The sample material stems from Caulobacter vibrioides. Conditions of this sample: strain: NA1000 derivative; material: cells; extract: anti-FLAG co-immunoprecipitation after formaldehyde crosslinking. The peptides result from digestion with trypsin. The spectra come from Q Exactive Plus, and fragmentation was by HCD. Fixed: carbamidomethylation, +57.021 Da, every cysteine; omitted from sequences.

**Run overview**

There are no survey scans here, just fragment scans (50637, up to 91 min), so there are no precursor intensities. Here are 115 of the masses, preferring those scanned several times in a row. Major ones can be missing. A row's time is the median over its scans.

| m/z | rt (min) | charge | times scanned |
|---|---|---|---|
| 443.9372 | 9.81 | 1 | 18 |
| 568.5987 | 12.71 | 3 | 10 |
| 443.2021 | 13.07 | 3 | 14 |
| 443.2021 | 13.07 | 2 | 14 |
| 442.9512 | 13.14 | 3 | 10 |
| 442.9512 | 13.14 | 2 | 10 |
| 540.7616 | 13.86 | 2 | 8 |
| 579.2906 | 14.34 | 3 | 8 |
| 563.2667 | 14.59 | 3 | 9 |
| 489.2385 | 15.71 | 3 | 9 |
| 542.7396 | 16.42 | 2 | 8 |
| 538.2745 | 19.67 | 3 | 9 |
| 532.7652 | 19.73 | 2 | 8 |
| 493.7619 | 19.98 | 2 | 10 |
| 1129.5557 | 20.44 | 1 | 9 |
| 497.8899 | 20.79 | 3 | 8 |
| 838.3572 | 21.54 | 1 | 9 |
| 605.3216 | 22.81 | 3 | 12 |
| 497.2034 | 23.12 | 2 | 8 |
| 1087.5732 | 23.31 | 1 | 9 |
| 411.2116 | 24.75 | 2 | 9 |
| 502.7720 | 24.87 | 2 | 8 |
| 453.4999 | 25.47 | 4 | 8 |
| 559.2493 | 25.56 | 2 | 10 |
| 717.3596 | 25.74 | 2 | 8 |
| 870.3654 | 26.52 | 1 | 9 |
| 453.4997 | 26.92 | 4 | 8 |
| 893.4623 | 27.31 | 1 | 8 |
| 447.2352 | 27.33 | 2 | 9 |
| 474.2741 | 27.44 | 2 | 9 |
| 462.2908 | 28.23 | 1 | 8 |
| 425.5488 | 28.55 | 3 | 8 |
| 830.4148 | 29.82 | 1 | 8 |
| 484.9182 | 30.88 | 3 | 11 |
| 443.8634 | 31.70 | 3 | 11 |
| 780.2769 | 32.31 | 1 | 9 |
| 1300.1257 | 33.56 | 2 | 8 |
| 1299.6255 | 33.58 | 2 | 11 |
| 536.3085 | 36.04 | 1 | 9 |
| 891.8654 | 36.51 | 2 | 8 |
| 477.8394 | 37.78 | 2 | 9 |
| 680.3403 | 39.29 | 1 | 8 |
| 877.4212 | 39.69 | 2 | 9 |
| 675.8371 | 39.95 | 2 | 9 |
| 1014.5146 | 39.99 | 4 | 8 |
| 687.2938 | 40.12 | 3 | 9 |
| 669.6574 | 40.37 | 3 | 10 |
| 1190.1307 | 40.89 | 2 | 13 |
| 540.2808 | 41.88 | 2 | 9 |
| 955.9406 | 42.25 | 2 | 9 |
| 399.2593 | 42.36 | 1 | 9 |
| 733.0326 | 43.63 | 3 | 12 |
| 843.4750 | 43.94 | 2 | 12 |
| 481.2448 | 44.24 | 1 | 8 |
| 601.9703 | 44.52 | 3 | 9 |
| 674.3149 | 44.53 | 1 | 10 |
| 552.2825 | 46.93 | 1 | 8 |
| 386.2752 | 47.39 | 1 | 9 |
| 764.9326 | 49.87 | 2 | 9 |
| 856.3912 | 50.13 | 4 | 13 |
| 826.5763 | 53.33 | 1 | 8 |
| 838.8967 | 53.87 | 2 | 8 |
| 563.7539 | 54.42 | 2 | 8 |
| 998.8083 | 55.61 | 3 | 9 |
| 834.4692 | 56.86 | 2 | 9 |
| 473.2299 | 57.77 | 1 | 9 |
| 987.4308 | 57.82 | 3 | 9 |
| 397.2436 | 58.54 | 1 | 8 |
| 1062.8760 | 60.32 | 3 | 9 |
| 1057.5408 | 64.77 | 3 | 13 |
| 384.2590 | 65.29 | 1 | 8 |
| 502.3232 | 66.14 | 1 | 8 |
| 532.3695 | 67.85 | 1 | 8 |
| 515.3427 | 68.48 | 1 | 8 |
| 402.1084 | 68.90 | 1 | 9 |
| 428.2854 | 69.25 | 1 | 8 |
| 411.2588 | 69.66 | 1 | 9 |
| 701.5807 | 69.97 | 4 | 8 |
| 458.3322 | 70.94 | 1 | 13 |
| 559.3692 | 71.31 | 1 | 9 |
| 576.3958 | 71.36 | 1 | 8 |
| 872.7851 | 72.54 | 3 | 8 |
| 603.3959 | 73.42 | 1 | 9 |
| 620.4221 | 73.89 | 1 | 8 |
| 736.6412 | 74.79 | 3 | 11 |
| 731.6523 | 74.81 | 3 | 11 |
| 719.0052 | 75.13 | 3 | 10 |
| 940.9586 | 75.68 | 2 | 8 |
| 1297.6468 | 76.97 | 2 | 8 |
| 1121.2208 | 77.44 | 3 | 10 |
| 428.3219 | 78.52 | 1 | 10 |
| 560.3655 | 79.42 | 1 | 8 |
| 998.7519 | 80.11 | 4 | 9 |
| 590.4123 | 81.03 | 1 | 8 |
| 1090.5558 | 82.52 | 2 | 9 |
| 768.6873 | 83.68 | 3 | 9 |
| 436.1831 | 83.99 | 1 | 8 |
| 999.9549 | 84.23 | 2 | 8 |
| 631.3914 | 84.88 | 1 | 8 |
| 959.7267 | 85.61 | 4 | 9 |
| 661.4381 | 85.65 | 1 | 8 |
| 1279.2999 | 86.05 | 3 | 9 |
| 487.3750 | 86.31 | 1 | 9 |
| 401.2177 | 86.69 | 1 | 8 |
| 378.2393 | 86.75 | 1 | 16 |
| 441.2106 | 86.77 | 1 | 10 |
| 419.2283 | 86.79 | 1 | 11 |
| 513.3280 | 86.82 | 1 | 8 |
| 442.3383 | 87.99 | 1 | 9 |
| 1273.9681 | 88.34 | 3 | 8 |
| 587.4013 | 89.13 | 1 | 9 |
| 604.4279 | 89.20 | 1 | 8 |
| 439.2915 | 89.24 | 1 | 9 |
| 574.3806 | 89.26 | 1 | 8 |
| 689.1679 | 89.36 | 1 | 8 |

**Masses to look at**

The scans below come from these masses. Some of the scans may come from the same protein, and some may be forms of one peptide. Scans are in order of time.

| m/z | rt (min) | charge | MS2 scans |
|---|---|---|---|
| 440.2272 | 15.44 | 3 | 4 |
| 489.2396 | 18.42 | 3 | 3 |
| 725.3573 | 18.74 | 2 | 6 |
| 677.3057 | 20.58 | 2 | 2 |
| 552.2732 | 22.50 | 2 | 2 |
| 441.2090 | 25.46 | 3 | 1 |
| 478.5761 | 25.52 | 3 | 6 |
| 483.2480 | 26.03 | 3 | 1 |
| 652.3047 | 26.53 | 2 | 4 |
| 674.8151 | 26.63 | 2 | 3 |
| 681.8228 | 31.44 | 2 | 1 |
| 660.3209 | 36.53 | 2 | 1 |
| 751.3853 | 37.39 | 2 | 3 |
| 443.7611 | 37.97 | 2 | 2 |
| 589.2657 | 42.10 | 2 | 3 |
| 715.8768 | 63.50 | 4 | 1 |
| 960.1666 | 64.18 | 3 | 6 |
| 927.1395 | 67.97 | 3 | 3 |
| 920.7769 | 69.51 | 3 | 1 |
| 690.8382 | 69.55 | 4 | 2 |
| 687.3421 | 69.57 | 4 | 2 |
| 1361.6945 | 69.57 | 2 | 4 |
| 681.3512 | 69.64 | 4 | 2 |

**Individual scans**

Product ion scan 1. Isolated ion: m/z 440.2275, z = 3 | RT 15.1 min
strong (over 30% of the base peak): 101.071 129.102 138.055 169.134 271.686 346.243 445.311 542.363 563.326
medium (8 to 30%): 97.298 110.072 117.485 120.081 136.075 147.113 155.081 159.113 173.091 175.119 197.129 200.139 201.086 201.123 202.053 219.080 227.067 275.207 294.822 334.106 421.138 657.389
Annotation:
| m/z | ion |
|---|---|
| 129.102 | y1-H2O |
| 542.363 | y5 |
| 101.071 | Q immonium |
| 271.686 | y5(2+) |
| 346.243 | y3 |
| 445.311 | y4 |
| 219.080 | b2 |
| 421.138 | b4 |
| 147.113 | y1 |
| 275.207 | y2 |
| 334.106 | b3 |
| 657.389 | y6 |
| 155.081 | b2-CH4SO |
Sequence: AM[Oxidation]DSLQDPVAKK
Confidence in the match: confident
From: Soluble lytic murein transglycosylase SdpA (sdpA, A0A0H3C7P1)

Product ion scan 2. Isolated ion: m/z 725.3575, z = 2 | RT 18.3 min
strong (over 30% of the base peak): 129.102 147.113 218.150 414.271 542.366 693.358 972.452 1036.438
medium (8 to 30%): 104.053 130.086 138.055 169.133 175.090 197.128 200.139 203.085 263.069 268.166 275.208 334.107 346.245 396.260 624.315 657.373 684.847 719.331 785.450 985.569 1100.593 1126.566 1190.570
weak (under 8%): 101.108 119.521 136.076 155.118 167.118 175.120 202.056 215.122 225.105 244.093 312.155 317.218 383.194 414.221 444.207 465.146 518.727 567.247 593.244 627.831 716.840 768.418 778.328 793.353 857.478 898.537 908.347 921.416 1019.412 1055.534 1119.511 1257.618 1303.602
Relative to scan 1, this peptide measures about 131.04 Da heavier. Shared peaks include scan 1's y1, y2, y3 and y5. Moved by the same mass: scan 1's b3 to 465.146 (b4 here).
Annotation:
| m/z | ion |
|---|---|
| 129.102 | y1-H2O |
| 542.366 | y5 |
| 693.358 | precursor-CH4SO(2+) |
| 147.113 | y1 |
| 203.085 | b2 |
| 1100.593 | y10 |
| 268.166 | int(PVA) |
| 175.090 | a2 |
| 985.569 | y9 |
| 130.086 | y1-NH3 |
| 346.245 | y3 |
| 104.053 | M immonium |
| 275.208 | y2 |
| 624.315 | y11(2+) |
| 334.107 | int(AM[Oxidation]D) |
| 785.450 | y7 |
| 396.260 | int(PVAK) |
| 898.537 | y8 |
| 908.347 | b8 |
| 465.146 | b4 |
| 101.108 | K immonium |
| 383.194 | int(DPVA) |
| 768.418 | y7-NH3 |
| 716.840 | precursor-NH3(2+) |
| 1303.602 | b12 |
| 444.207 | int(DSLQ) |
| 312.155 | int(DPV) |
Sequence: MAM[Oxidation]DSLQDPVAKK
Confidence in the match: confident
From: Soluble lytic murein transglycosylase SdpA (sdpA, A0A0H3C7P1)

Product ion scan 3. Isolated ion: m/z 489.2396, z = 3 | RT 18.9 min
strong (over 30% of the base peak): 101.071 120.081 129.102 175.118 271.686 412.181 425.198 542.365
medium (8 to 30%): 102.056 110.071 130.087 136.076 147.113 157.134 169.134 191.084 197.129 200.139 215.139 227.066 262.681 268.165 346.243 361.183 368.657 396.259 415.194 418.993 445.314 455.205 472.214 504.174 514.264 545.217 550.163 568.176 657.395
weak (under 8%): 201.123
Against scan 2, the neutral mass is about 16.00 Da heavier. Shared peaks include scan 2's y1, y3 and y5.
Annotation:
| m/z | ion |
|---|---|
| 129.102 | y1-H2O |
| 542.365 | y5 |
| 271.686 | y5(2+) |
| 101.071 | Q immonium |
| 346.243 | y3 |
| 568.176 | b5 |
| 147.113 | y1 |
| 396.259 | int(PVAK) |
| 504.174 | b5-CH4SO |
| 550.163 | b5-H2O |
| 130.087 | y1-NH3 |
| 657.395 | y6 |
| 191.084 | a2 |
| 268.165 | int(PVA) |
| 445.314 | y4 |
Sequence: M[Oxidation]AM[Oxidation]DSLQDPVAKK
Confidence in the match: confident
From: Soluble lytic murein transglycosylase SdpA (sdpA, A0A0H3C7P1)

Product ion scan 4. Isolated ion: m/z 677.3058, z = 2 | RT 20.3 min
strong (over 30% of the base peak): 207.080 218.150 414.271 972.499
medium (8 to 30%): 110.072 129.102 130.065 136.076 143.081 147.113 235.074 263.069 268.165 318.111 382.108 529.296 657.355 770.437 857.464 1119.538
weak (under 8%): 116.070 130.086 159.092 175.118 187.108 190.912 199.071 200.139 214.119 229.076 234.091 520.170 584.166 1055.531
Annotation:
| m/z | ion |
|---|---|
| 414.271 | y4 |
| 207.080 | a2 |
| 218.150 | y2 |
| 972.499 | y9 |
| 382.108 | b3 |
| 529.296 | y5 |
| 235.074 | b2 |
| 263.069 | int(M[Oxidation]D) |
| 657.355 | y6 |
| 147.113 | y1 |
| 770.437 | y7 |
| 318.111 | b3-CH4SO |
| 857.464 | y8 |
| 129.102 | y1-H2O |
| 268.165 | int(PVA) |
| 1119.538 | y10 |
| 1055.531 | y10-CH4SO |
| 584.166 | b5 |
| 520.170 | b5-CH4SO |
| 200.139 | y2-H2O |
| 130.086 | y1-NH3 |
Sequence: M[Dioxidation]AM[Oxidation]DSLQDPVAK
Confidence in the match: fairly confident
From: Soluble lytic murein transglycosylase SdpA (sdpA, A0A0H3C7P1)

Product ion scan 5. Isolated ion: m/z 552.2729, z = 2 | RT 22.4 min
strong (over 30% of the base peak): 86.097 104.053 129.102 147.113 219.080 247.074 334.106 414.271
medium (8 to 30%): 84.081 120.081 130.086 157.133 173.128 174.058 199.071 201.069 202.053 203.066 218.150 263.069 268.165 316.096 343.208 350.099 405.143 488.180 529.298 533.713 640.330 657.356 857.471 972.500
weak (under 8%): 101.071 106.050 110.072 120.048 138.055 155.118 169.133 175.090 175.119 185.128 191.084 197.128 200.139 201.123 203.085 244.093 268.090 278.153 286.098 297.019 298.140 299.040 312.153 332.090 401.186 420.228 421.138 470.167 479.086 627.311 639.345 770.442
Against scan 4, the neutral mass is about 250.07 Da lighter. Shared peaks include that scan's y1, y2, y4, y5, y6, y7, y8 and y9. Moved by the same mass: that scan's b5 to 334.106 (b3 here).
Annotation:
| m/z | ion |
|---|---|
| 104.053 | M immonium |
| 414.271 | y4 |
| 219.080 | a2 |
| 147.113 | y1 |
| 129.102 | y1-H2O |
| 86.097 | L/I immonium |
| 334.106 | b3 |
| 247.074 | b2 |
| 218.150 | y2 |
| 316.096 | b3-H2O |
| 84.081 | K-NH3 immonium |
| 857.471 | y8 |
| 130.086 | y1-NH3 |
| 657.356 | y6 |
| 640.330 | y6-NH3 |
| 972.500 | y9 |
| 529.298 | y5 |
| 203.066 | int(DS) |
| 268.165 | int(PVA) |
| 201.123 | y2-NH3 |
| 169.133 | int(PV-CO) |
| 770.442 | y7 |
| 197.128 | int(PV) |
| 101.071 | Q immonium |
| 200.139 | y2-H2O |
| 244.093 | int(QD) |
| 639.345 | y6-H2O |
| 312.153 | int(DPV) |
Sequence: MDSLQDPVAK
Confidence in the match: confident
From: Soluble lytic murein transglycosylase SdpA (sdpA, A0A0H3C7P1)

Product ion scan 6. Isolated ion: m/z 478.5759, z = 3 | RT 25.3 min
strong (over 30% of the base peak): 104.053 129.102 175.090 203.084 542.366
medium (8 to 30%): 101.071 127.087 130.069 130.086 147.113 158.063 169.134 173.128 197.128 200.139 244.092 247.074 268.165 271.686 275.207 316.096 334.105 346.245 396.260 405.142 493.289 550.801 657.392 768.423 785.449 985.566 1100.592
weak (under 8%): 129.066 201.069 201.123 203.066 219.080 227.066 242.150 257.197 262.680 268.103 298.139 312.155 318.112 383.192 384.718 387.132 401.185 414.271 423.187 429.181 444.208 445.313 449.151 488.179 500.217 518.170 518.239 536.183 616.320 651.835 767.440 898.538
Against scan 2, this peptide measures about 15.99 Da lighter. Recurring here: that scan's y1, y2, y3, y5, y7, y8, y9 and y10. Shifted by that mass, divided by the ion's charge: that scan's b4 to 449.151, y11(2+) to 616.320.
Annotation:
| m/z | ion |
|---|---|
| 104.053 | M immonium |
| 175.090 | a2 |
| 542.366 | y5 |
| 203.084 | b2 |
| 129.102 | y1-H2O |
| 200.139 | int(AK) |
| 346.245 | y3 |
| 101.071 | Q immonium |
| 657.392 | y6 |
| 271.686 | y5(2+) |
| 275.207 | y2 |
| 147.113 | y1 |
| 1100.592 | y10 |
| 785.449 | y7 |
| 247.074 | int(MD) |
| 334.105 | int(MDS) |
| 768.423 | y7-NH3 |
| 268.165 | int(PVA) |
| 169.134 | int(PV-CO) |
| 244.092 | int(QD) |
| 396.260 | int(PVAK) |
| 173.128 | int(SL-CO) |
| 316.096 | int(MDS-H2O) |
| 405.142 | int(AMDS) |
| 985.566 | y9 |
| 493.289 | y9(2+) |
| 130.086 | y1-NH3 |
| 550.801 | y10(2+) |
| 197.128 | int(PV) |
| 536.183 | b5 |
| 616.320 | y11(2+) |
| 318.112 | int(AMD) |
| 203.066 | int(DS) |
| 898.538 | y8 |
| 383.192 | int(DPVA) |
| 445.313 | y4 |
| 219.080 | int(MD-CO) |
| 312.155 | int(DPV) |
| 201.123 | int(SL) |
| 257.197 | y2-H2O |
| 449.151 | b4 |
| 384.718 | y7-NH3(2+) |
| 651.835 | y12(2+) |
| 767.440 | y7-H2O |
| 242.150 | int(LQ) |
| 444.208 | int(DSLQ) |
| 518.170 | b5-H2O |
Sequence: MAMDSLQDPVAKK
Confidence in the match: confident
From: Soluble lytic murein transglycosylase SdpA (sdpA, A0A0H3C7P1)

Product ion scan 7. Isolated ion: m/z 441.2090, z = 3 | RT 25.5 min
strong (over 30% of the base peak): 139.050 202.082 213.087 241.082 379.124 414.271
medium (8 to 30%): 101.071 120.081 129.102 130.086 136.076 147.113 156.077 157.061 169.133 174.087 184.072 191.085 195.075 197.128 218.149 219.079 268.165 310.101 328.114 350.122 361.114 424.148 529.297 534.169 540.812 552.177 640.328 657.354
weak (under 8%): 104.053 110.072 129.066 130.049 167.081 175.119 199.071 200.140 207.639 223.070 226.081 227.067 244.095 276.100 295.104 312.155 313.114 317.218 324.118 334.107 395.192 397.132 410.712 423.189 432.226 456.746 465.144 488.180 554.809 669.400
Compared with scan 4, the neutral mass is about 31.99 Da lighter. The peaks in common include that scan's y1, y2, y4, y5 and y6. Shifted by that mass: that scan's b3 to 350.122, b5 to 552.177.
Annotation:
| m/z | ion |
|---|---|
| 414.271 | y4 |
| 218.149 | y2 |
| 219.079 | b2 |
| 101.071 | Q immonium |
| 129.102 | y1-H2O |
| 350.122 | b3 |
| 552.177 | b5 |
| 147.113 | y1 |
| 529.297 | y5 |
| 640.328 | y6-NH3 |
| 657.354 | y6 |
| 191.085 | a2 |
| 130.086 | y1-NH3 |
| 534.169 | b5-H2O |
| 268.165 | int(PVA) |
| 207.639 | y4(2+) |
| 465.144 | b4 |
| 104.053 | M immonium |
| 334.107 | int(MDS) |
| 312.155 | int(DPV) |
| 488.180 | b5-CH4SO |
| 317.218 | y3 |
| 200.140 | y2-H2O |
Sequence: M[Oxidation]AMDSLQDPVAK
Confidence in the match: fairly confident
From: Soluble lytic murein transglycosylase SdpA (sdpA, A0A0H3C7P1)

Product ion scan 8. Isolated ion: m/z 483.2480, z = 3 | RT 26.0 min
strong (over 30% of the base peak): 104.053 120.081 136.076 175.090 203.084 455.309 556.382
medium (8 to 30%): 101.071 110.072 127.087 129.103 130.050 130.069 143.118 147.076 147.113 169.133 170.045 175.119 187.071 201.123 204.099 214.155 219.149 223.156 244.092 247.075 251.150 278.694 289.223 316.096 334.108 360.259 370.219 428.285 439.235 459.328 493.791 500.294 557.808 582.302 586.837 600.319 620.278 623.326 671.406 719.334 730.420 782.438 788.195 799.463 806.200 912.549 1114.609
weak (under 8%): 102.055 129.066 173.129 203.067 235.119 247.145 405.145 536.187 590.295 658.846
Relative to scan 6, the neutral mass is about 14.02 Da heavier. The peaks in common include scan 6's b2, b5 and y1. Shifted by that mass, divided by the ion's charge: that scan's y2 to 289.223, y3 to 360.259, y4 to 459.328, y5 to 556.382, y5(2+) to 278.694.
Annotation:
| m/z | ion |
|---|---|
| 556.382 | y5 |
| 104.053 | M immonium |
| 175.090 | a2 |
| 203.084 | b2 |
| 101.071 | Q immonium |
| 360.259 | y3 |
| 671.406 | y6 |
| 278.694 | y5(2+) |
| 799.463 | y7 |
| 557.808 | y10(2+) |
| 623.326 | y11(2+) |
| 129.103 | y1-H2O |
| 334.108 | int(MDS) |
| 459.328 | y4 |
| 912.549 | y8 |
| 289.223 | y2 |
| 316.096 | int(MDS-H2O) |
| 147.113 | y1 |
| 500.294 | y9(2+) |
| 782.438 | y7-NH3 |
| 1114.609 | y10 |
| 536.187 | b5 |
| 405.145 | int(AMDS) |
| 658.846 | y12(2+) |
Sequence: MAMDSLQDPVAK[Methyl]K
Confidence in the match: fairly confident
From: Soluble lytic murein transglycosylase SdpA (sdpA, A0A0H3C7P1)

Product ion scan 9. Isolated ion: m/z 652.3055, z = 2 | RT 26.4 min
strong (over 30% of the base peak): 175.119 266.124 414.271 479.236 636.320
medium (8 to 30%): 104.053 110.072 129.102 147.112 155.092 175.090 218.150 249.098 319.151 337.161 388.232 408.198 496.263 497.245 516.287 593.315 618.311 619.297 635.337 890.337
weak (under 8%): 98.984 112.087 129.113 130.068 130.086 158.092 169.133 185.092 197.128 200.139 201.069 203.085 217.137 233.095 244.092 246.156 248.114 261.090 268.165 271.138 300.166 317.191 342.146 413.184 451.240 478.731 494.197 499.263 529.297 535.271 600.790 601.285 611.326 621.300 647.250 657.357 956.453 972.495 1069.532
Relative to scan 7, the neutral mass is about 18.01 Da lighter. Recurring here: scan 7's y1, y2, y4, y5 and y6.
Annotation:
| m/z | ion |
|---|---|
| 414.271 | y4 |
| 218.150 | y2 |
| 890.337 | b8 |
| 104.053 | M immonium |
| 175.090 | a2 |
| 129.102 | y1-H2O |
| 147.112 | y1 |
| 203.085 | b2 |
| 130.086 | y1-NH3 |
| 200.139 | y2-H2O |
| 529.297 | y5 |
| 647.250 | b6 |
| 657.357 | y6 |
Sequence: MAM[Oxidation]D[Dehydrated]SLQDPVAK
Confidence in the match: tentative
Also possible: MAM[Oxidation]DS[Dehydrated]LQDPVAK, doubtful
From: Soluble lytic murein transglycosylase SdpA (sdpA, A0A0H3C7P1), if the peptide is right

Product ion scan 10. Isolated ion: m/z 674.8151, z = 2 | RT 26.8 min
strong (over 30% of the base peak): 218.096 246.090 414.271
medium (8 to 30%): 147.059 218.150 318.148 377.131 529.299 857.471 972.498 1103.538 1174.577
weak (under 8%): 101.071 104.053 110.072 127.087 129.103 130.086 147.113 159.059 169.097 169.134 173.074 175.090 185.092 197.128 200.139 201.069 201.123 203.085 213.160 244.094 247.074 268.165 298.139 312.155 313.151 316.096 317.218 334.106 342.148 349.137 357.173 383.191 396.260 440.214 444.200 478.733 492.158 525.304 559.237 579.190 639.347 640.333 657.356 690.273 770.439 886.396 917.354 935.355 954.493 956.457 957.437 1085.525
Relative to scan 7, the neutral mass is about 27.01 Da heavier. Recurring here: that scan's y1, y2, y3, y4, y5 and y6. Moved by the same mass: scan 7's b2 to 246.090, b3 to 377.131, b4 to 492.158, b5 to 579.190.
Annotation:
| m/z | ion |
|---|---|
| 218.096 | a2 |
| 246.090 | b2 |
| 414.271 | y4 |
| 1103.538 | y10 |
| 972.498 | y9 |
| 218.150 | y2 |
| 147.059 | a1 |
| 857.471 | y8 |
| 377.131 | b3 |
| 1174.577 | y11 |
| 529.299 | y5 |
| 147.113 | y1 |
| 657.356 | y6 |
| 129.103 | y1-H2O |
| 770.439 | y7 |
| 492.158 | b4 |
| 640.333 | y6-NH3 |
| 104.053 | M immonium |
| 268.165 | int(PVA) |
| 169.134 | int(PV-CO) |
| 130.086 | y1-NH3 |
| 200.139 | y2-H2O |
| 197.128 | int(PV) |
| 244.094 | int(QD) |
| 334.106 | int(MDS) |
| 935.355 | b8 |
| 247.074 | int(MD) |
| 579.190 | b5 |
| 312.155 | int(DPV) |
| 639.347 | y6-H2O |
| 201.123 | y2-NH3 |
| 383.191 | int(DPVA) |
| 175.090 | int(AM-CO) |
| 1085.525 | y10-H2O |
| 203.085 | int(AM) |
| 101.071 | Q immonium |
| 317.218 | y3 |
| 396.260 | y4-H2O |
| 954.493 | y9-H2O |
| 316.096 | int(MDS-H2O) |
| 349.137 | a3 |
| 440.214 | int(QDPV) |
| 917.354 | b8-H2O |
Sequence: [Carbamyl]-MAMDSLQDPVAK
Confidence in the match: fairly confident
From: Soluble lytic murein transglycosylase SdpA (sdpA, A0A0H3C7P1)

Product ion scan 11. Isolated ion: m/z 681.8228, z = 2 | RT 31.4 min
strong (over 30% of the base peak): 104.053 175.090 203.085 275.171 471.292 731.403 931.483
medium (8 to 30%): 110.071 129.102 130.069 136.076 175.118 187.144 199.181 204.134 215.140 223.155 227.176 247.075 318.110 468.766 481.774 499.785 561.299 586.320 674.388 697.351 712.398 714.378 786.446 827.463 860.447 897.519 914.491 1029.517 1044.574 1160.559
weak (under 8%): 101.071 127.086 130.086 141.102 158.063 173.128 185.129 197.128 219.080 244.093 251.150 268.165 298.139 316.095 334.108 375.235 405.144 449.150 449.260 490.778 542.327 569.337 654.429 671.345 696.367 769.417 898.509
Annotation: none made
Sequence: not identified

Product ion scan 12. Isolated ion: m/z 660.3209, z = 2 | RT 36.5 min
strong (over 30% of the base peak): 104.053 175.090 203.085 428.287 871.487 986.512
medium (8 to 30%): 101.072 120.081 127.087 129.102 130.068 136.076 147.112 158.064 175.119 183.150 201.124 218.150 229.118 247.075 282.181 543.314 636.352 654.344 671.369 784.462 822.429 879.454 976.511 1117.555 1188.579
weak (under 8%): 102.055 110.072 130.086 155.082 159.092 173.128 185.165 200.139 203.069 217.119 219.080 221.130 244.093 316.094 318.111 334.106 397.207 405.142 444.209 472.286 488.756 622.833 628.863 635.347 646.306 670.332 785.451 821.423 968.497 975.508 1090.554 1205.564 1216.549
Annotation: none made
Sequence: no confident match

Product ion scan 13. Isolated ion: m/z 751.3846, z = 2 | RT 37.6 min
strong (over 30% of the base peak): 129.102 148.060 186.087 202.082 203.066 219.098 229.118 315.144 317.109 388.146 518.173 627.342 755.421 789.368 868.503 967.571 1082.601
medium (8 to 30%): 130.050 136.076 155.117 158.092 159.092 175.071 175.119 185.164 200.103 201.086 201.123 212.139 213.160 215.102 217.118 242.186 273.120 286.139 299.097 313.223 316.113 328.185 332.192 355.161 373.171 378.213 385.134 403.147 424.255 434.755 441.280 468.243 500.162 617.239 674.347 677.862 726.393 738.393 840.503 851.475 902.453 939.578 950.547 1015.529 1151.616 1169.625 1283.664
Annotation:
| m/z | ion |
|---|---|
| 219.098 | y2 |
| 148.060 | y1 |
| 868.503 | b7 |
| 967.571 | b8 |
| 388.146 | int(DSNA) |
| 755.421 | b6 |
| 1082.601 | b9 |
| 317.109 | int(DSN) |
| 203.066 | int(DS) |
| 202.082 | int(SN) |
| 315.144 | int(QW) |
| 518.173 | y5-NH3 |
| 186.087 | int(NA) |
| 677.862 | b12(2+) |
| 159.092 | W immonium |
| 434.755 | b7(2+) |
| 273.120 | int(SNA) |
| 313.223 | b3 |
| 299.097 | int(DSN-H2O) |
| 424.255 | b4-NH3 |
| 200.103 | int(AQ) |
| 617.239 | y6-NH3 |
| 215.102 | int(VD) |
| 1151.616 | b10-H2O |
| 1283.664 | b11 |
| 130.050 | y1-H2O |
| 158.092 | int(NA-CO) |
| 950.547 | b8-NH3 |
| 316.113 | y3-NH3 |
| 378.213 | b6(2+) |
| 840.503 | a7 |
| 738.393 | b6-NH3 |
| 175.071 | int(DS-CO) |
| 185.164 | int(LV-CO) |
| 1169.625 | b10 |
| 328.185 | int(LVD) |
| 242.186 | b2 |
| 939.578 | a8 |
| 403.147 | y4-NH3 |
| 201.086 | y2-H2O |
| 213.160 | int(LV) |
| 851.475 | b7-NH3 |
| 441.280 | b4 |
Sequence: KIAQWQLVDSNAE
Confidence in the match: confident
From: Soluble lytic murein transglycosylase SdpA (sdpA, A0A0H3C7P1)

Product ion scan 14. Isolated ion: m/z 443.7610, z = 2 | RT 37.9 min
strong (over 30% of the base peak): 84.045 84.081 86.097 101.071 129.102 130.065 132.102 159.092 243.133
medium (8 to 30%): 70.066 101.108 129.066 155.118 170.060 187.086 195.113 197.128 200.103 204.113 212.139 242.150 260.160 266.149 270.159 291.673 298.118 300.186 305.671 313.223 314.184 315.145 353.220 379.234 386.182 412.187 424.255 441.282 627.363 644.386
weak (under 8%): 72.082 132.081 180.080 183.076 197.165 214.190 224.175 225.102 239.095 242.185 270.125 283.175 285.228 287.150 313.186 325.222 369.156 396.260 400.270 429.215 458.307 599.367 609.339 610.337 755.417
Compared with scan 13, this peptide measures about 615.25 Da lighter. Shared peaks include that scan's b2, b3, b4 and b6.
Annotation:
| m/z | ion |
|---|---|
| 159.092 | W immonium |
| 86.097 | L/I immonium |
| 132.102 | y1 |
| 84.045 | Q-NH3 immonium |
| 84.081 | K-NH3 immonium |
| 101.071 | Q immonium |
| 243.133 | y2-NH3 |
| 441.282 | b4 |
| 242.150 | y2-H2O |
| 424.255 | b4-NH3 |
| 305.671 | b5-NH3(2+) |
| 627.363 | b5 |
| 212.139 | b4-H2O(2+) |
| 386.182 | int(AQW) |
| 313.223 | b3 |
| 314.184 | b5(2+) |
| 260.160 | y2 |
| 101.108 | a1 |
| 242.185 | b2 |
| 599.367 | a5 |
| 610.337 | b5-NH3 |
| 429.215 | y3-NH3 |
| 313.186 | int(IAQ) |
| 755.417 | b6 |
| 285.228 | a3 |
| 224.175 | b2-H2O |
| 214.190 | a2 |
Sequence: KIAQWQL
Confidence in the match: confident
From: Soluble lytic murein transglycosylase SdpA (sdpA, A0A0H3C7P1)

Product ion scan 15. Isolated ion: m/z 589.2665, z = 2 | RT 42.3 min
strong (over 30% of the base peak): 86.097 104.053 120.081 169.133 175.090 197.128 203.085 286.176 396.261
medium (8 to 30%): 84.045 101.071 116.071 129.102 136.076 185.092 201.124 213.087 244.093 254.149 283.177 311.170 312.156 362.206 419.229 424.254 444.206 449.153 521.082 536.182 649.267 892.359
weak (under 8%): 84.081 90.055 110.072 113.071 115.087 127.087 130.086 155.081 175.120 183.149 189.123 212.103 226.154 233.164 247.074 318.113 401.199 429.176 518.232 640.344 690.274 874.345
Compared with scan 6, this peptide measures about 256.19 Da lighter. Recurring here: scan 6's b2, b4 and b5. Moved by the same mass: that scan's y3 to 90.055 (y1 here), y4 to 189.123 (y2 here), y5 to 286.176 (y3 here), y6 to 401.199 (y4 here).
Annotation:
| m/z | ion |
|---|---|
| 86.097 | L/I immonium |
| 104.053 | M immonium |
| 203.085 | b2 |
| 286.176 | y3 |
| 175.090 | a2 |
| 892.359 | b8 |
| 101.071 | Q immonium |
| 84.045 | Q-NH3 immonium |
| 536.182 | b5 |
| 649.267 | b6 |
| 312.156 | int(DPV) |
| 444.206 | int(DSLQ) |
| 449.153 | b4 |
| 874.345 | b8-H2O |
| 90.055 | y1 |
| 401.199 | y4 |
| 189.123 | y2 |
| 318.113 | int(AMD) |
Sequence: MAMDSLQDPVA
Confidence in the match: confident
From: Soluble lytic murein transglycosylase SdpA (sdpA, A0A0H3C7P1)

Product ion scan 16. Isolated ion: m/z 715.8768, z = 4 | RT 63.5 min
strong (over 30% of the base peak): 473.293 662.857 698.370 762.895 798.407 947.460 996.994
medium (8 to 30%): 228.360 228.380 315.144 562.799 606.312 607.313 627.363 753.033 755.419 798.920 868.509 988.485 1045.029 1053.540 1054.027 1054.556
Annotation:
| m/z | ion |
|---|---|
| 698.370 | y12(2+) |
| 762.895 | y13(2+) |
| 996.994 | y18(2+) |
| 947.460 | y17(2+) |
| 662.857 | y11(2+) |
| 473.293 | y4 |
| 798.407 | y14(2+) |
| 868.509 | b7 |
| 606.312 | y10(2+) |
| 755.419 | b6 |
| 988.485 | y18-NH3(2+) |
| 1045.029 | y19-NH3(2+) |
| 1053.540 | y19(2+) |
| 562.799 | y9(2+) |
| 315.144 | int(QW) |
| 627.363 | b5 |
Sequence: KIAQWQLVD[Dehydrated]SNAEALSFFELDAARR
Confidence in the match: doubtful
Also possible: KIAQWQLVDS[Dehydrated]NAEALSFFELDAARR, doubtful
From: Soluble lytic murein transglycosylase SdpA (sdpA, A0A0H3C7P1), if the peptide is right

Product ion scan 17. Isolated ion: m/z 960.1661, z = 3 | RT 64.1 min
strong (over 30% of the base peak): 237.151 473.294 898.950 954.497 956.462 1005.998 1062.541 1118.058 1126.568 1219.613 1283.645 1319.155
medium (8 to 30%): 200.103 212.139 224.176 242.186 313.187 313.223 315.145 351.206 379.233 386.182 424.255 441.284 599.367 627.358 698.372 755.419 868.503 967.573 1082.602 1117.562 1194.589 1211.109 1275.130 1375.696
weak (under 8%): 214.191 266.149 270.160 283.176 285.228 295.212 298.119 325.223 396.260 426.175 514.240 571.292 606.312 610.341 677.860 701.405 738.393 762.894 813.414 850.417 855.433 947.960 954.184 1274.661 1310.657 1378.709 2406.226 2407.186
Compared with scan 13, this peptide measures about 1376.72 Da heavier. Recurring here: scan 13's b2, b3, b4, b6, b7, b8, b9 and b12(2+).
Annotation:
| m/z | ion |
|---|---|
| 1219.613 | y21(2+) |
| 898.950 | y16(2+) |
| 1319.155 | y23(2+) |
| 1062.541 | y19(2+) |
| 1005.998 | y18(2+) |
| 1126.568 | y20(2+) |
| 237.151 | y4(2+) |
| 956.462 | y17(2+) |
| 1118.058 | y20-NH3(2+) |
| 473.294 | y4 |
| 1283.645 | y22(2+) |
| 954.497 | precursor-NH3(3+) |
| 1375.696 | y24(2+) |
| 315.145 | int(QW) |
| 200.103 | int(AQ) |
| 1275.130 | y22-NH3(2+) |
| 698.372 | y12(2+) |
| 313.223 | b3 |
| 627.358 | b5 |
| 424.255 | b4-NH3 |
| 755.419 | b6 |
| 1117.562 | y20-H2O(2+) |
| 868.503 | b7 |
| 1082.602 | b9 |
| 967.573 | b8 |
| 242.186 | b2 |
| 1194.589 | y10-NH3 |
| 386.182 | int(AQW) |
| 599.367 | a5 |
| 351.206 | y6(2+) |
| 212.139 | b4-H2O(2+) |
| 441.284 | b4 |
| 313.187 | int(IAQ) |
| 224.176 | b2-H2O |
| 738.393 | b6-NH3 |
| 677.860 | b12(2+) |
| 214.191 | a2 |
| 285.228 | a3 |
| 610.341 | b5-NH3 |
| 701.405 | y6 |
| 295.212 | b3-H2O |
| 606.312 | y10(2+) |
| 813.414 | y7-NH3 |
| 514.240 | int(AQWQ) |
| 855.433 | y15(2+) |
| 762.894 | y13(2+) |
| 1378.709 | y12-NH3 |
| 571.292 | y5-NH3 |
Sequence: KIAQWQLVDSNAEALSFFELDAARR
Confidence in the match: confident
From: Soluble lytic murein transglycosylase SdpA (sdpA, A0A0H3C7P1)

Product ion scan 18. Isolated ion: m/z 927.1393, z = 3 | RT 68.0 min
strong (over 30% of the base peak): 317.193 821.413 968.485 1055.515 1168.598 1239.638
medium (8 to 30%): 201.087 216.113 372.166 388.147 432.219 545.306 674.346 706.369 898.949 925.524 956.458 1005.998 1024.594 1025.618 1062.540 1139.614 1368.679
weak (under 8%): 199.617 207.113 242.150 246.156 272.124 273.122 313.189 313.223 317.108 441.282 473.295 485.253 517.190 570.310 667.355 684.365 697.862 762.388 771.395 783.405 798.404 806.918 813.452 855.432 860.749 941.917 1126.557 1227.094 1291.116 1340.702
Annotation: none made
Sequence: none found

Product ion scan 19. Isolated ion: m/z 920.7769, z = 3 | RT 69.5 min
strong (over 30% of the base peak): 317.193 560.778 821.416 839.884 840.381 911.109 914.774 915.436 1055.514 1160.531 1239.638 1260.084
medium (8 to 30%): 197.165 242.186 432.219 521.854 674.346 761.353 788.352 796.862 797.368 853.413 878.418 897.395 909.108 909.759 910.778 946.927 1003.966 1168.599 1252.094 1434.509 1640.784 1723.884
Compared with scan 17, this peptide measures about 118.17 Da lighter. The peaks in common include scan 17's b2. Shifted by that mass, divided by the ion's charge: that scan's y18(2+) to 946.927 (y17(2+) here), y21(2+) to 1160.531 (y20(2+) here), y23(2+) to 1260.084 (y22(2+) here).
Annotation:
| m/z | ion |
|---|---|
| 317.193 | y3 |
| 1055.514 | y9 |
| 914.774 | precursor-H2O(3+) |
| 1260.084 | y22(2+) |
| 560.778 | b9(2+) |
| 1160.531 | y20(2+) |
| 821.416 | y7 |
| 1239.638 | y11 |
| 761.353 | b13(2+) |
| 674.346 | y6 |
| 1640.784 | y15 |
| 853.413 | b15(2+) |
| 242.186 | b2 |
| 946.927 | y17(2+) |
| 432.219 | y4 |
| 1168.599 | y10 |
| 788.352 | b14-NH3(2+) |
Sequence: KIAQWQLVDSNAEALSFFELDAAR with a calcium ion in place of two protons (+37.947 Da); the site is not settled
Confidence in the match: fairly confident
From: Soluble lytic murein transglycosylase SdpA (sdpA, A0A0H3C7P1)

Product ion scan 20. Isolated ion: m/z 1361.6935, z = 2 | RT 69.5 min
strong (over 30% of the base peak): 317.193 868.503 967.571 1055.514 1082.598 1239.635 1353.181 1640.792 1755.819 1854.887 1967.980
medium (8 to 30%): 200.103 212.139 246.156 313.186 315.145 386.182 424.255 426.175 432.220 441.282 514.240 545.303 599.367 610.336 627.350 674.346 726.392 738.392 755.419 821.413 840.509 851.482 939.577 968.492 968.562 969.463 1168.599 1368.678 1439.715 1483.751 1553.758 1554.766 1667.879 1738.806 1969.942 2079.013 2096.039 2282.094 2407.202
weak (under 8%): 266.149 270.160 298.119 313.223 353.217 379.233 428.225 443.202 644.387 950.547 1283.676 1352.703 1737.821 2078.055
Relative to scan 19, this peptide measures about 37.94 Da lighter. The peaks in common include that scan's y3, y4, y6, y7, y9, y10, y11 and y15.
Annotation:
| m/z | ion |
|---|---|
| 1755.819 | y16 |
| 317.193 | y3 |
| 1640.792 | y15 |
| 1854.887 | y17 |
| 1967.980 | y18 |
| 1055.514 | y9 |
| 967.571 | b8 |
| 1239.635 | y11 |
| 1082.598 | b9 |
| 1353.181 | precursor-NH3(2+) |
| 868.503 | b7 |
| 821.413 | y7 |
| 755.419 | b6 |
| 2282.094 | y20 |
| 545.303 | y5 |
| 1439.715 | y13 |
| 315.145 | int(QW) |
| 2096.039 | y19 |
| 1168.599 | y10 |
| 1554.766 | y14 13C |
| 1368.678 | y12 |
| 1553.758 | y14 |
| 432.220 | y4 |
| 674.346 | y6 |
| 2079.013 | y19-NH3 |
| 200.103 | int(AQ) |
| 424.255 | b4-NH3 |
| 386.182 | int(AQW) |
| 738.392 | b6-NH3 |
| 514.240 | int(AQWQ) |
| 441.282 | b4 |
| 840.509 | a7 |
| 1667.879 | b15 |
| 246.156 | y2 |
| 610.336 | b5-NH3 |
| 1483.751 | b13 |
| 851.482 | b7-NH3 |
| 313.186 | int(IAQ) |
| 939.577 | a8 |
| 950.547 | b8-NH3 |
| 443.202 | int(QWQ) |
| 313.223 | b3 |
| 1283.676 | b11 |
Sequence: KIAQWQLVDSNAEALSFFELDAAR
Confidence in the match: confident
From: Soluble lytic murein transglycosylase SdpA (sdpA, A0A0H3C7P1)

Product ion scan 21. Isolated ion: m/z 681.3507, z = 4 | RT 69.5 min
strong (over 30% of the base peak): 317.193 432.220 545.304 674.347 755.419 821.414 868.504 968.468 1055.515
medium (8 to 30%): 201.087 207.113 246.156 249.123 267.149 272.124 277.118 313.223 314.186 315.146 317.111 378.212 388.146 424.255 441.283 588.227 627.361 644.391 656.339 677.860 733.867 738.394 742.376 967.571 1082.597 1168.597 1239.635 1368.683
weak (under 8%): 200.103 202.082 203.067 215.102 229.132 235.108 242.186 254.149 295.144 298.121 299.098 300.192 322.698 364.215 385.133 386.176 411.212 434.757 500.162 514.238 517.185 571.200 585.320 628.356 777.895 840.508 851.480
Same neutral mass as scan 20, at another charge and at about the same time. Shared peaks include scan 20's y4, y5, y6, y7, y9, y10, y11 and y12.
Annotation:
| m/z | ion |
|---|---|
| 674.347 | y6 |
| 545.304 | y5 |
| 821.414 | y7 |
| 432.220 | y4 |
| 317.193 | y3 |
| 1055.515 | y9 |
| 868.504 | b7 |
| 755.419 | b6 |
| 967.571 | b8 |
| 677.860 | b12(2+) |
| 1168.597 | y10 |
| 1239.635 | y11 |
| 315.146 | int(QW) |
| 627.361 | b5 |
| 277.118 | int(FE) |
| 441.283 | b4 |
| 378.212 | b6(2+) |
| 207.113 | int(SF-CO) |
| 246.156 | y2 |
| 388.146 | int(DSNA) |
| 201.087 | int(AE) |
| 249.123 | int(FE-CO) |
| 267.149 | int(FF-CO) |
| 317.111 | int(DSN) |
| 272.124 | int(AEA) |
| 1368.683 | y12 |
| 1082.597 | b9 |
| 656.339 | y6-H2O |
| 424.255 | b4-NH3 |
| 738.394 | b6-NH3 |
| 314.186 | b5(2+) |
| 313.223 | b3 |
| 742.376 | b13(2+) |
| 733.867 | b13-NH3(2+) |
| 235.108 | int(SF) |
| 840.508 | a7 |
| 411.212 | y7(2+) |
| 202.082 | int(SN) |
| 514.238 | int(AQWQ) |
| 434.757 | b7(2+) |
| 299.098 | int(DSN-H2O) |
| 229.132 | y2-NH3 |
| 200.103 | int(AQ) |
| 851.480 | b7-NH3 |
| 203.067 | int(DS) |
| 215.102 | int(VD) |
| 777.895 | b14(2+) |
| 295.144 | int(FF) |
| 242.186 | b2 |
| 585.320 | b10(2+) |
Sequence: KIAQWQLVDSNAEALSFFELDAAR
Confidence in the match: confident
From: Soluble lytic murein transglycosylase SdpA (sdpA, A0A0H3C7P1)

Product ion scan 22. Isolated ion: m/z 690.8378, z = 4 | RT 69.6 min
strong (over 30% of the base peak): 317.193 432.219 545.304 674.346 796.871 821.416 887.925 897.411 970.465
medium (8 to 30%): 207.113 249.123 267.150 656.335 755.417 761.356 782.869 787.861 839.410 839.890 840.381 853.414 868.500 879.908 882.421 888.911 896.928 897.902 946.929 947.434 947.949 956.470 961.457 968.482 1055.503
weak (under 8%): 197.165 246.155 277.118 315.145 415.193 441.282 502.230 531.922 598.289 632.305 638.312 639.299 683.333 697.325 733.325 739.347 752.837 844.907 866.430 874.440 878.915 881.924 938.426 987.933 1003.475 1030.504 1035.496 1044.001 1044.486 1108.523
The same neutral mass as scan 19, in a different charge state and at about the same time. A modification may sit on another residue here, which would move the fragments between the two sites. The peaks in common include that scan's b13(2+), b15(2+), y3, y4, y6, y7, y9 and y17(2+).
Annotation:
| m/z | ion |
|---|---|
| 674.346 | y6 |
| 545.304 | y5 |
| 432.219 | y4 |
| 317.193 | y3 |
| 821.416 | y7 |
| 887.925 | b16-H2O(2+) |
| 796.871 | b14(2+) |
| 970.465 | b17(2+) |
| 896.928 | b16(2+) |
| 761.356 | b13(2+) |
| 1055.503 | y9 |
| 968.482 | y8 |
| 853.414 | b15(2+) |
| 947.434 | y17(2+) 13C |
| 755.417 | b6 |
| 656.335 | y6-H2O |
| 868.500 | b7 |
| 787.861 | b14-H2O(2+) |
| 961.457 | b17-H2O(2+) |
| 946.929 | y17(2+) |
| 249.123 | int(FE-CO) |
| 246.155 | y2 |
| 277.118 | int(FE) |
| 441.282 | b4 |
| 315.145 | int(QW) |
| 1108.523 | b19(2+) |
| 844.907 | b15-NH3(2+) |
| 752.837 | b13-NH3(2+) |
| 1044.001 | b18(2+) |
| 1003.475 | y18(2+) |
| 1035.496 | b18-NH3(2+) |
| 415.193 | y4-NH3 |
Sequence: KIAQWQLVDSNAEALSFFELDAAR + a calcium ion in place of two protons (+37.947 Da) (site open)
Confidence in the match: fairly confident
From: Soluble lytic murein transglycosylase SdpA (sdpA, A0A0H3C7P1)

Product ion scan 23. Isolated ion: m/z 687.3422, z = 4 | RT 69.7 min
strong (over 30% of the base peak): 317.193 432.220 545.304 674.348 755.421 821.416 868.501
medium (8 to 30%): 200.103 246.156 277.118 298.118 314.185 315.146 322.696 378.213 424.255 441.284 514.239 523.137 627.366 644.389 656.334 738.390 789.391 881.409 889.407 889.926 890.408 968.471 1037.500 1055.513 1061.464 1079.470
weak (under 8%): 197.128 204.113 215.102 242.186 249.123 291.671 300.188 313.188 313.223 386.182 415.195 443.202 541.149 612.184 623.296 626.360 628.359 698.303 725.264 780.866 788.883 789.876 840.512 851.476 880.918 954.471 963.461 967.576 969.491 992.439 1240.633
Compared with scan 21, the neutral mass is about 23.97 Da heavier. The peaks in common include that scan's b8, y2, y3, y4, y5, y6, y7 and y9. Moved by the same mass, divided by the ion's charge: that scan's b14(2+) to 789.876.
Annotation:
| m/z | ion |
|---|---|
| 545.304 | y5 |
| 432.220 | y4 |
| 317.193 | y3 |
| 674.348 | y6 |
| 821.416 | y7 |
| 755.421 | b6 |
| 868.501 | b7 |
| 315.146 | int(QW) |
| 1055.513 | y9 |
| 441.284 | b4 |
| 246.156 | y2 |
| 627.366 | b5 |
| 314.185 | b5(2+) |
| 378.213 | b6(2+) |
| 656.334 | y6-H2O |
| 424.255 | b4-NH3 |
| 1037.500 | y9-H2O |
| 277.118 | int(FE) |
| 738.390 | b6-NH3 |
| 514.239 | int(AQWQ) |
| 889.926 | b16(2+) |
| 200.103 | int(AQ) |
| 242.186 | b2 |
| 313.223 | b3 |
| 386.182 | int(AQW) |
| 249.123 | int(FE-CO) |
| 851.476 | b7-NH3 |
| 443.202 | int(QWQ) |
| 415.195 | y4-NH3 |
| 954.471 | b17-H2O(2+) |
| 780.866 | b14-H2O(2+) |
| 963.461 | b17(2+) |
| 789.876 | b14(2+) |
| 967.576 | b8 |
| 840.512 | a7 |
| 313.188 | int(IAQ) |
Sequence: KIAQWQLVDSNAEALSFFELDAAR, carrying an aluminium ion in place of three protons (+23.958 Da) at an undetermined site
Confidence in the match: fairly confident
From: Soluble lytic murein transglycosylase SdpA (sdpA, A0A0H3C7P1)

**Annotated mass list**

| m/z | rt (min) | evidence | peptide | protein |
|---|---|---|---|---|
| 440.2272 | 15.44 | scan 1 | AM[Oxidation]DSLQDPVAKK | sdpA |
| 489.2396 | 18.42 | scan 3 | M[Oxidation]AM[Oxidation]DSLQDPVAKK | sdpA |
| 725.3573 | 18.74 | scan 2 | MAM[Oxidation]DSLQDPVAKK | sdpA |
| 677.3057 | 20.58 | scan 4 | M[Dioxidation]AM[Oxidation]DSLQDPVAK | sdpA |
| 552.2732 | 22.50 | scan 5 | MDSLQDPVAK | sdpA |
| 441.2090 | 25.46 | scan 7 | M[Oxidation]AMDSLQDPVAK | sdpA |
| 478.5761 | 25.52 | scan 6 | MAMDSLQDPVAKK | sdpA |
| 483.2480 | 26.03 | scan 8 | MAMDSLQDPVAK[Methyl]K | sdpA |
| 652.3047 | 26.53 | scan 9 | MAM[Oxidation]D[Dehydrated]SLQDPVAK (uncertain) | sdpA, if the peptide is right |
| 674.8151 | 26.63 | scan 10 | [Carbamyl]-MAMDSLQDPVAK | sdpA |
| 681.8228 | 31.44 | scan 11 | unlabelled | - |
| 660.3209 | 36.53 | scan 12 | unlabelled | - |
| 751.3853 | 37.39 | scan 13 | KIAQWQLVDSNAE | sdpA |
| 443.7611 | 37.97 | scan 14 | KIAQWQL | sdpA |
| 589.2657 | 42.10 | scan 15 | MAMDSLQDPVA | sdpA |
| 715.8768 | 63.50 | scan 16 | KIAQWQLVD[Dehydrated]SNAEALSFFELDAARR (only a guess) | sdpA, if the peptide is right |
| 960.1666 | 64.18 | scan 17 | KIAQWQLVDSNAEALSFFELDAARR | sdpA |
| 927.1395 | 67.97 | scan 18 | unlabelled | - |
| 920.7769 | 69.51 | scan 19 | KIAQWQLVDSNAEALSFFELDAAR with a calcium ion in place of two protons (+37.947 Da) (unlocalised) | sdpA |
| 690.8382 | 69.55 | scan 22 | KIAQWQLVDSNAEALSFFELDAAR plus a calcium ion in place of two protons (+37.947 Da), site not determined | sdpA |
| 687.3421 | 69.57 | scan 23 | KIAQWQLVDSNAEALSFFELDAAR with an aluminium ion in place of three protons (+23.958 Da); the site is not settled | sdpA |
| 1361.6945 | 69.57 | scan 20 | KIAQWQLVDSNAEALSFFELDAAR | sdpA |
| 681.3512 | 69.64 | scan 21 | KIAQWQLVDSNAEALSFFELDAAR | sdpA |

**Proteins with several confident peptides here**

- Scans 1, 2, 3, 4, 5, 6, 7, 8, 10, 13, 14, 15, 17, 19, 20, 21, 22 and 23: 9 peptides of Soluble lytic murein transglycosylase SdpA (sdpA, A0A0H3C7P1). These scans cover residues 76-112 of its 699 residues. Scans 9 and 16 may belong here too.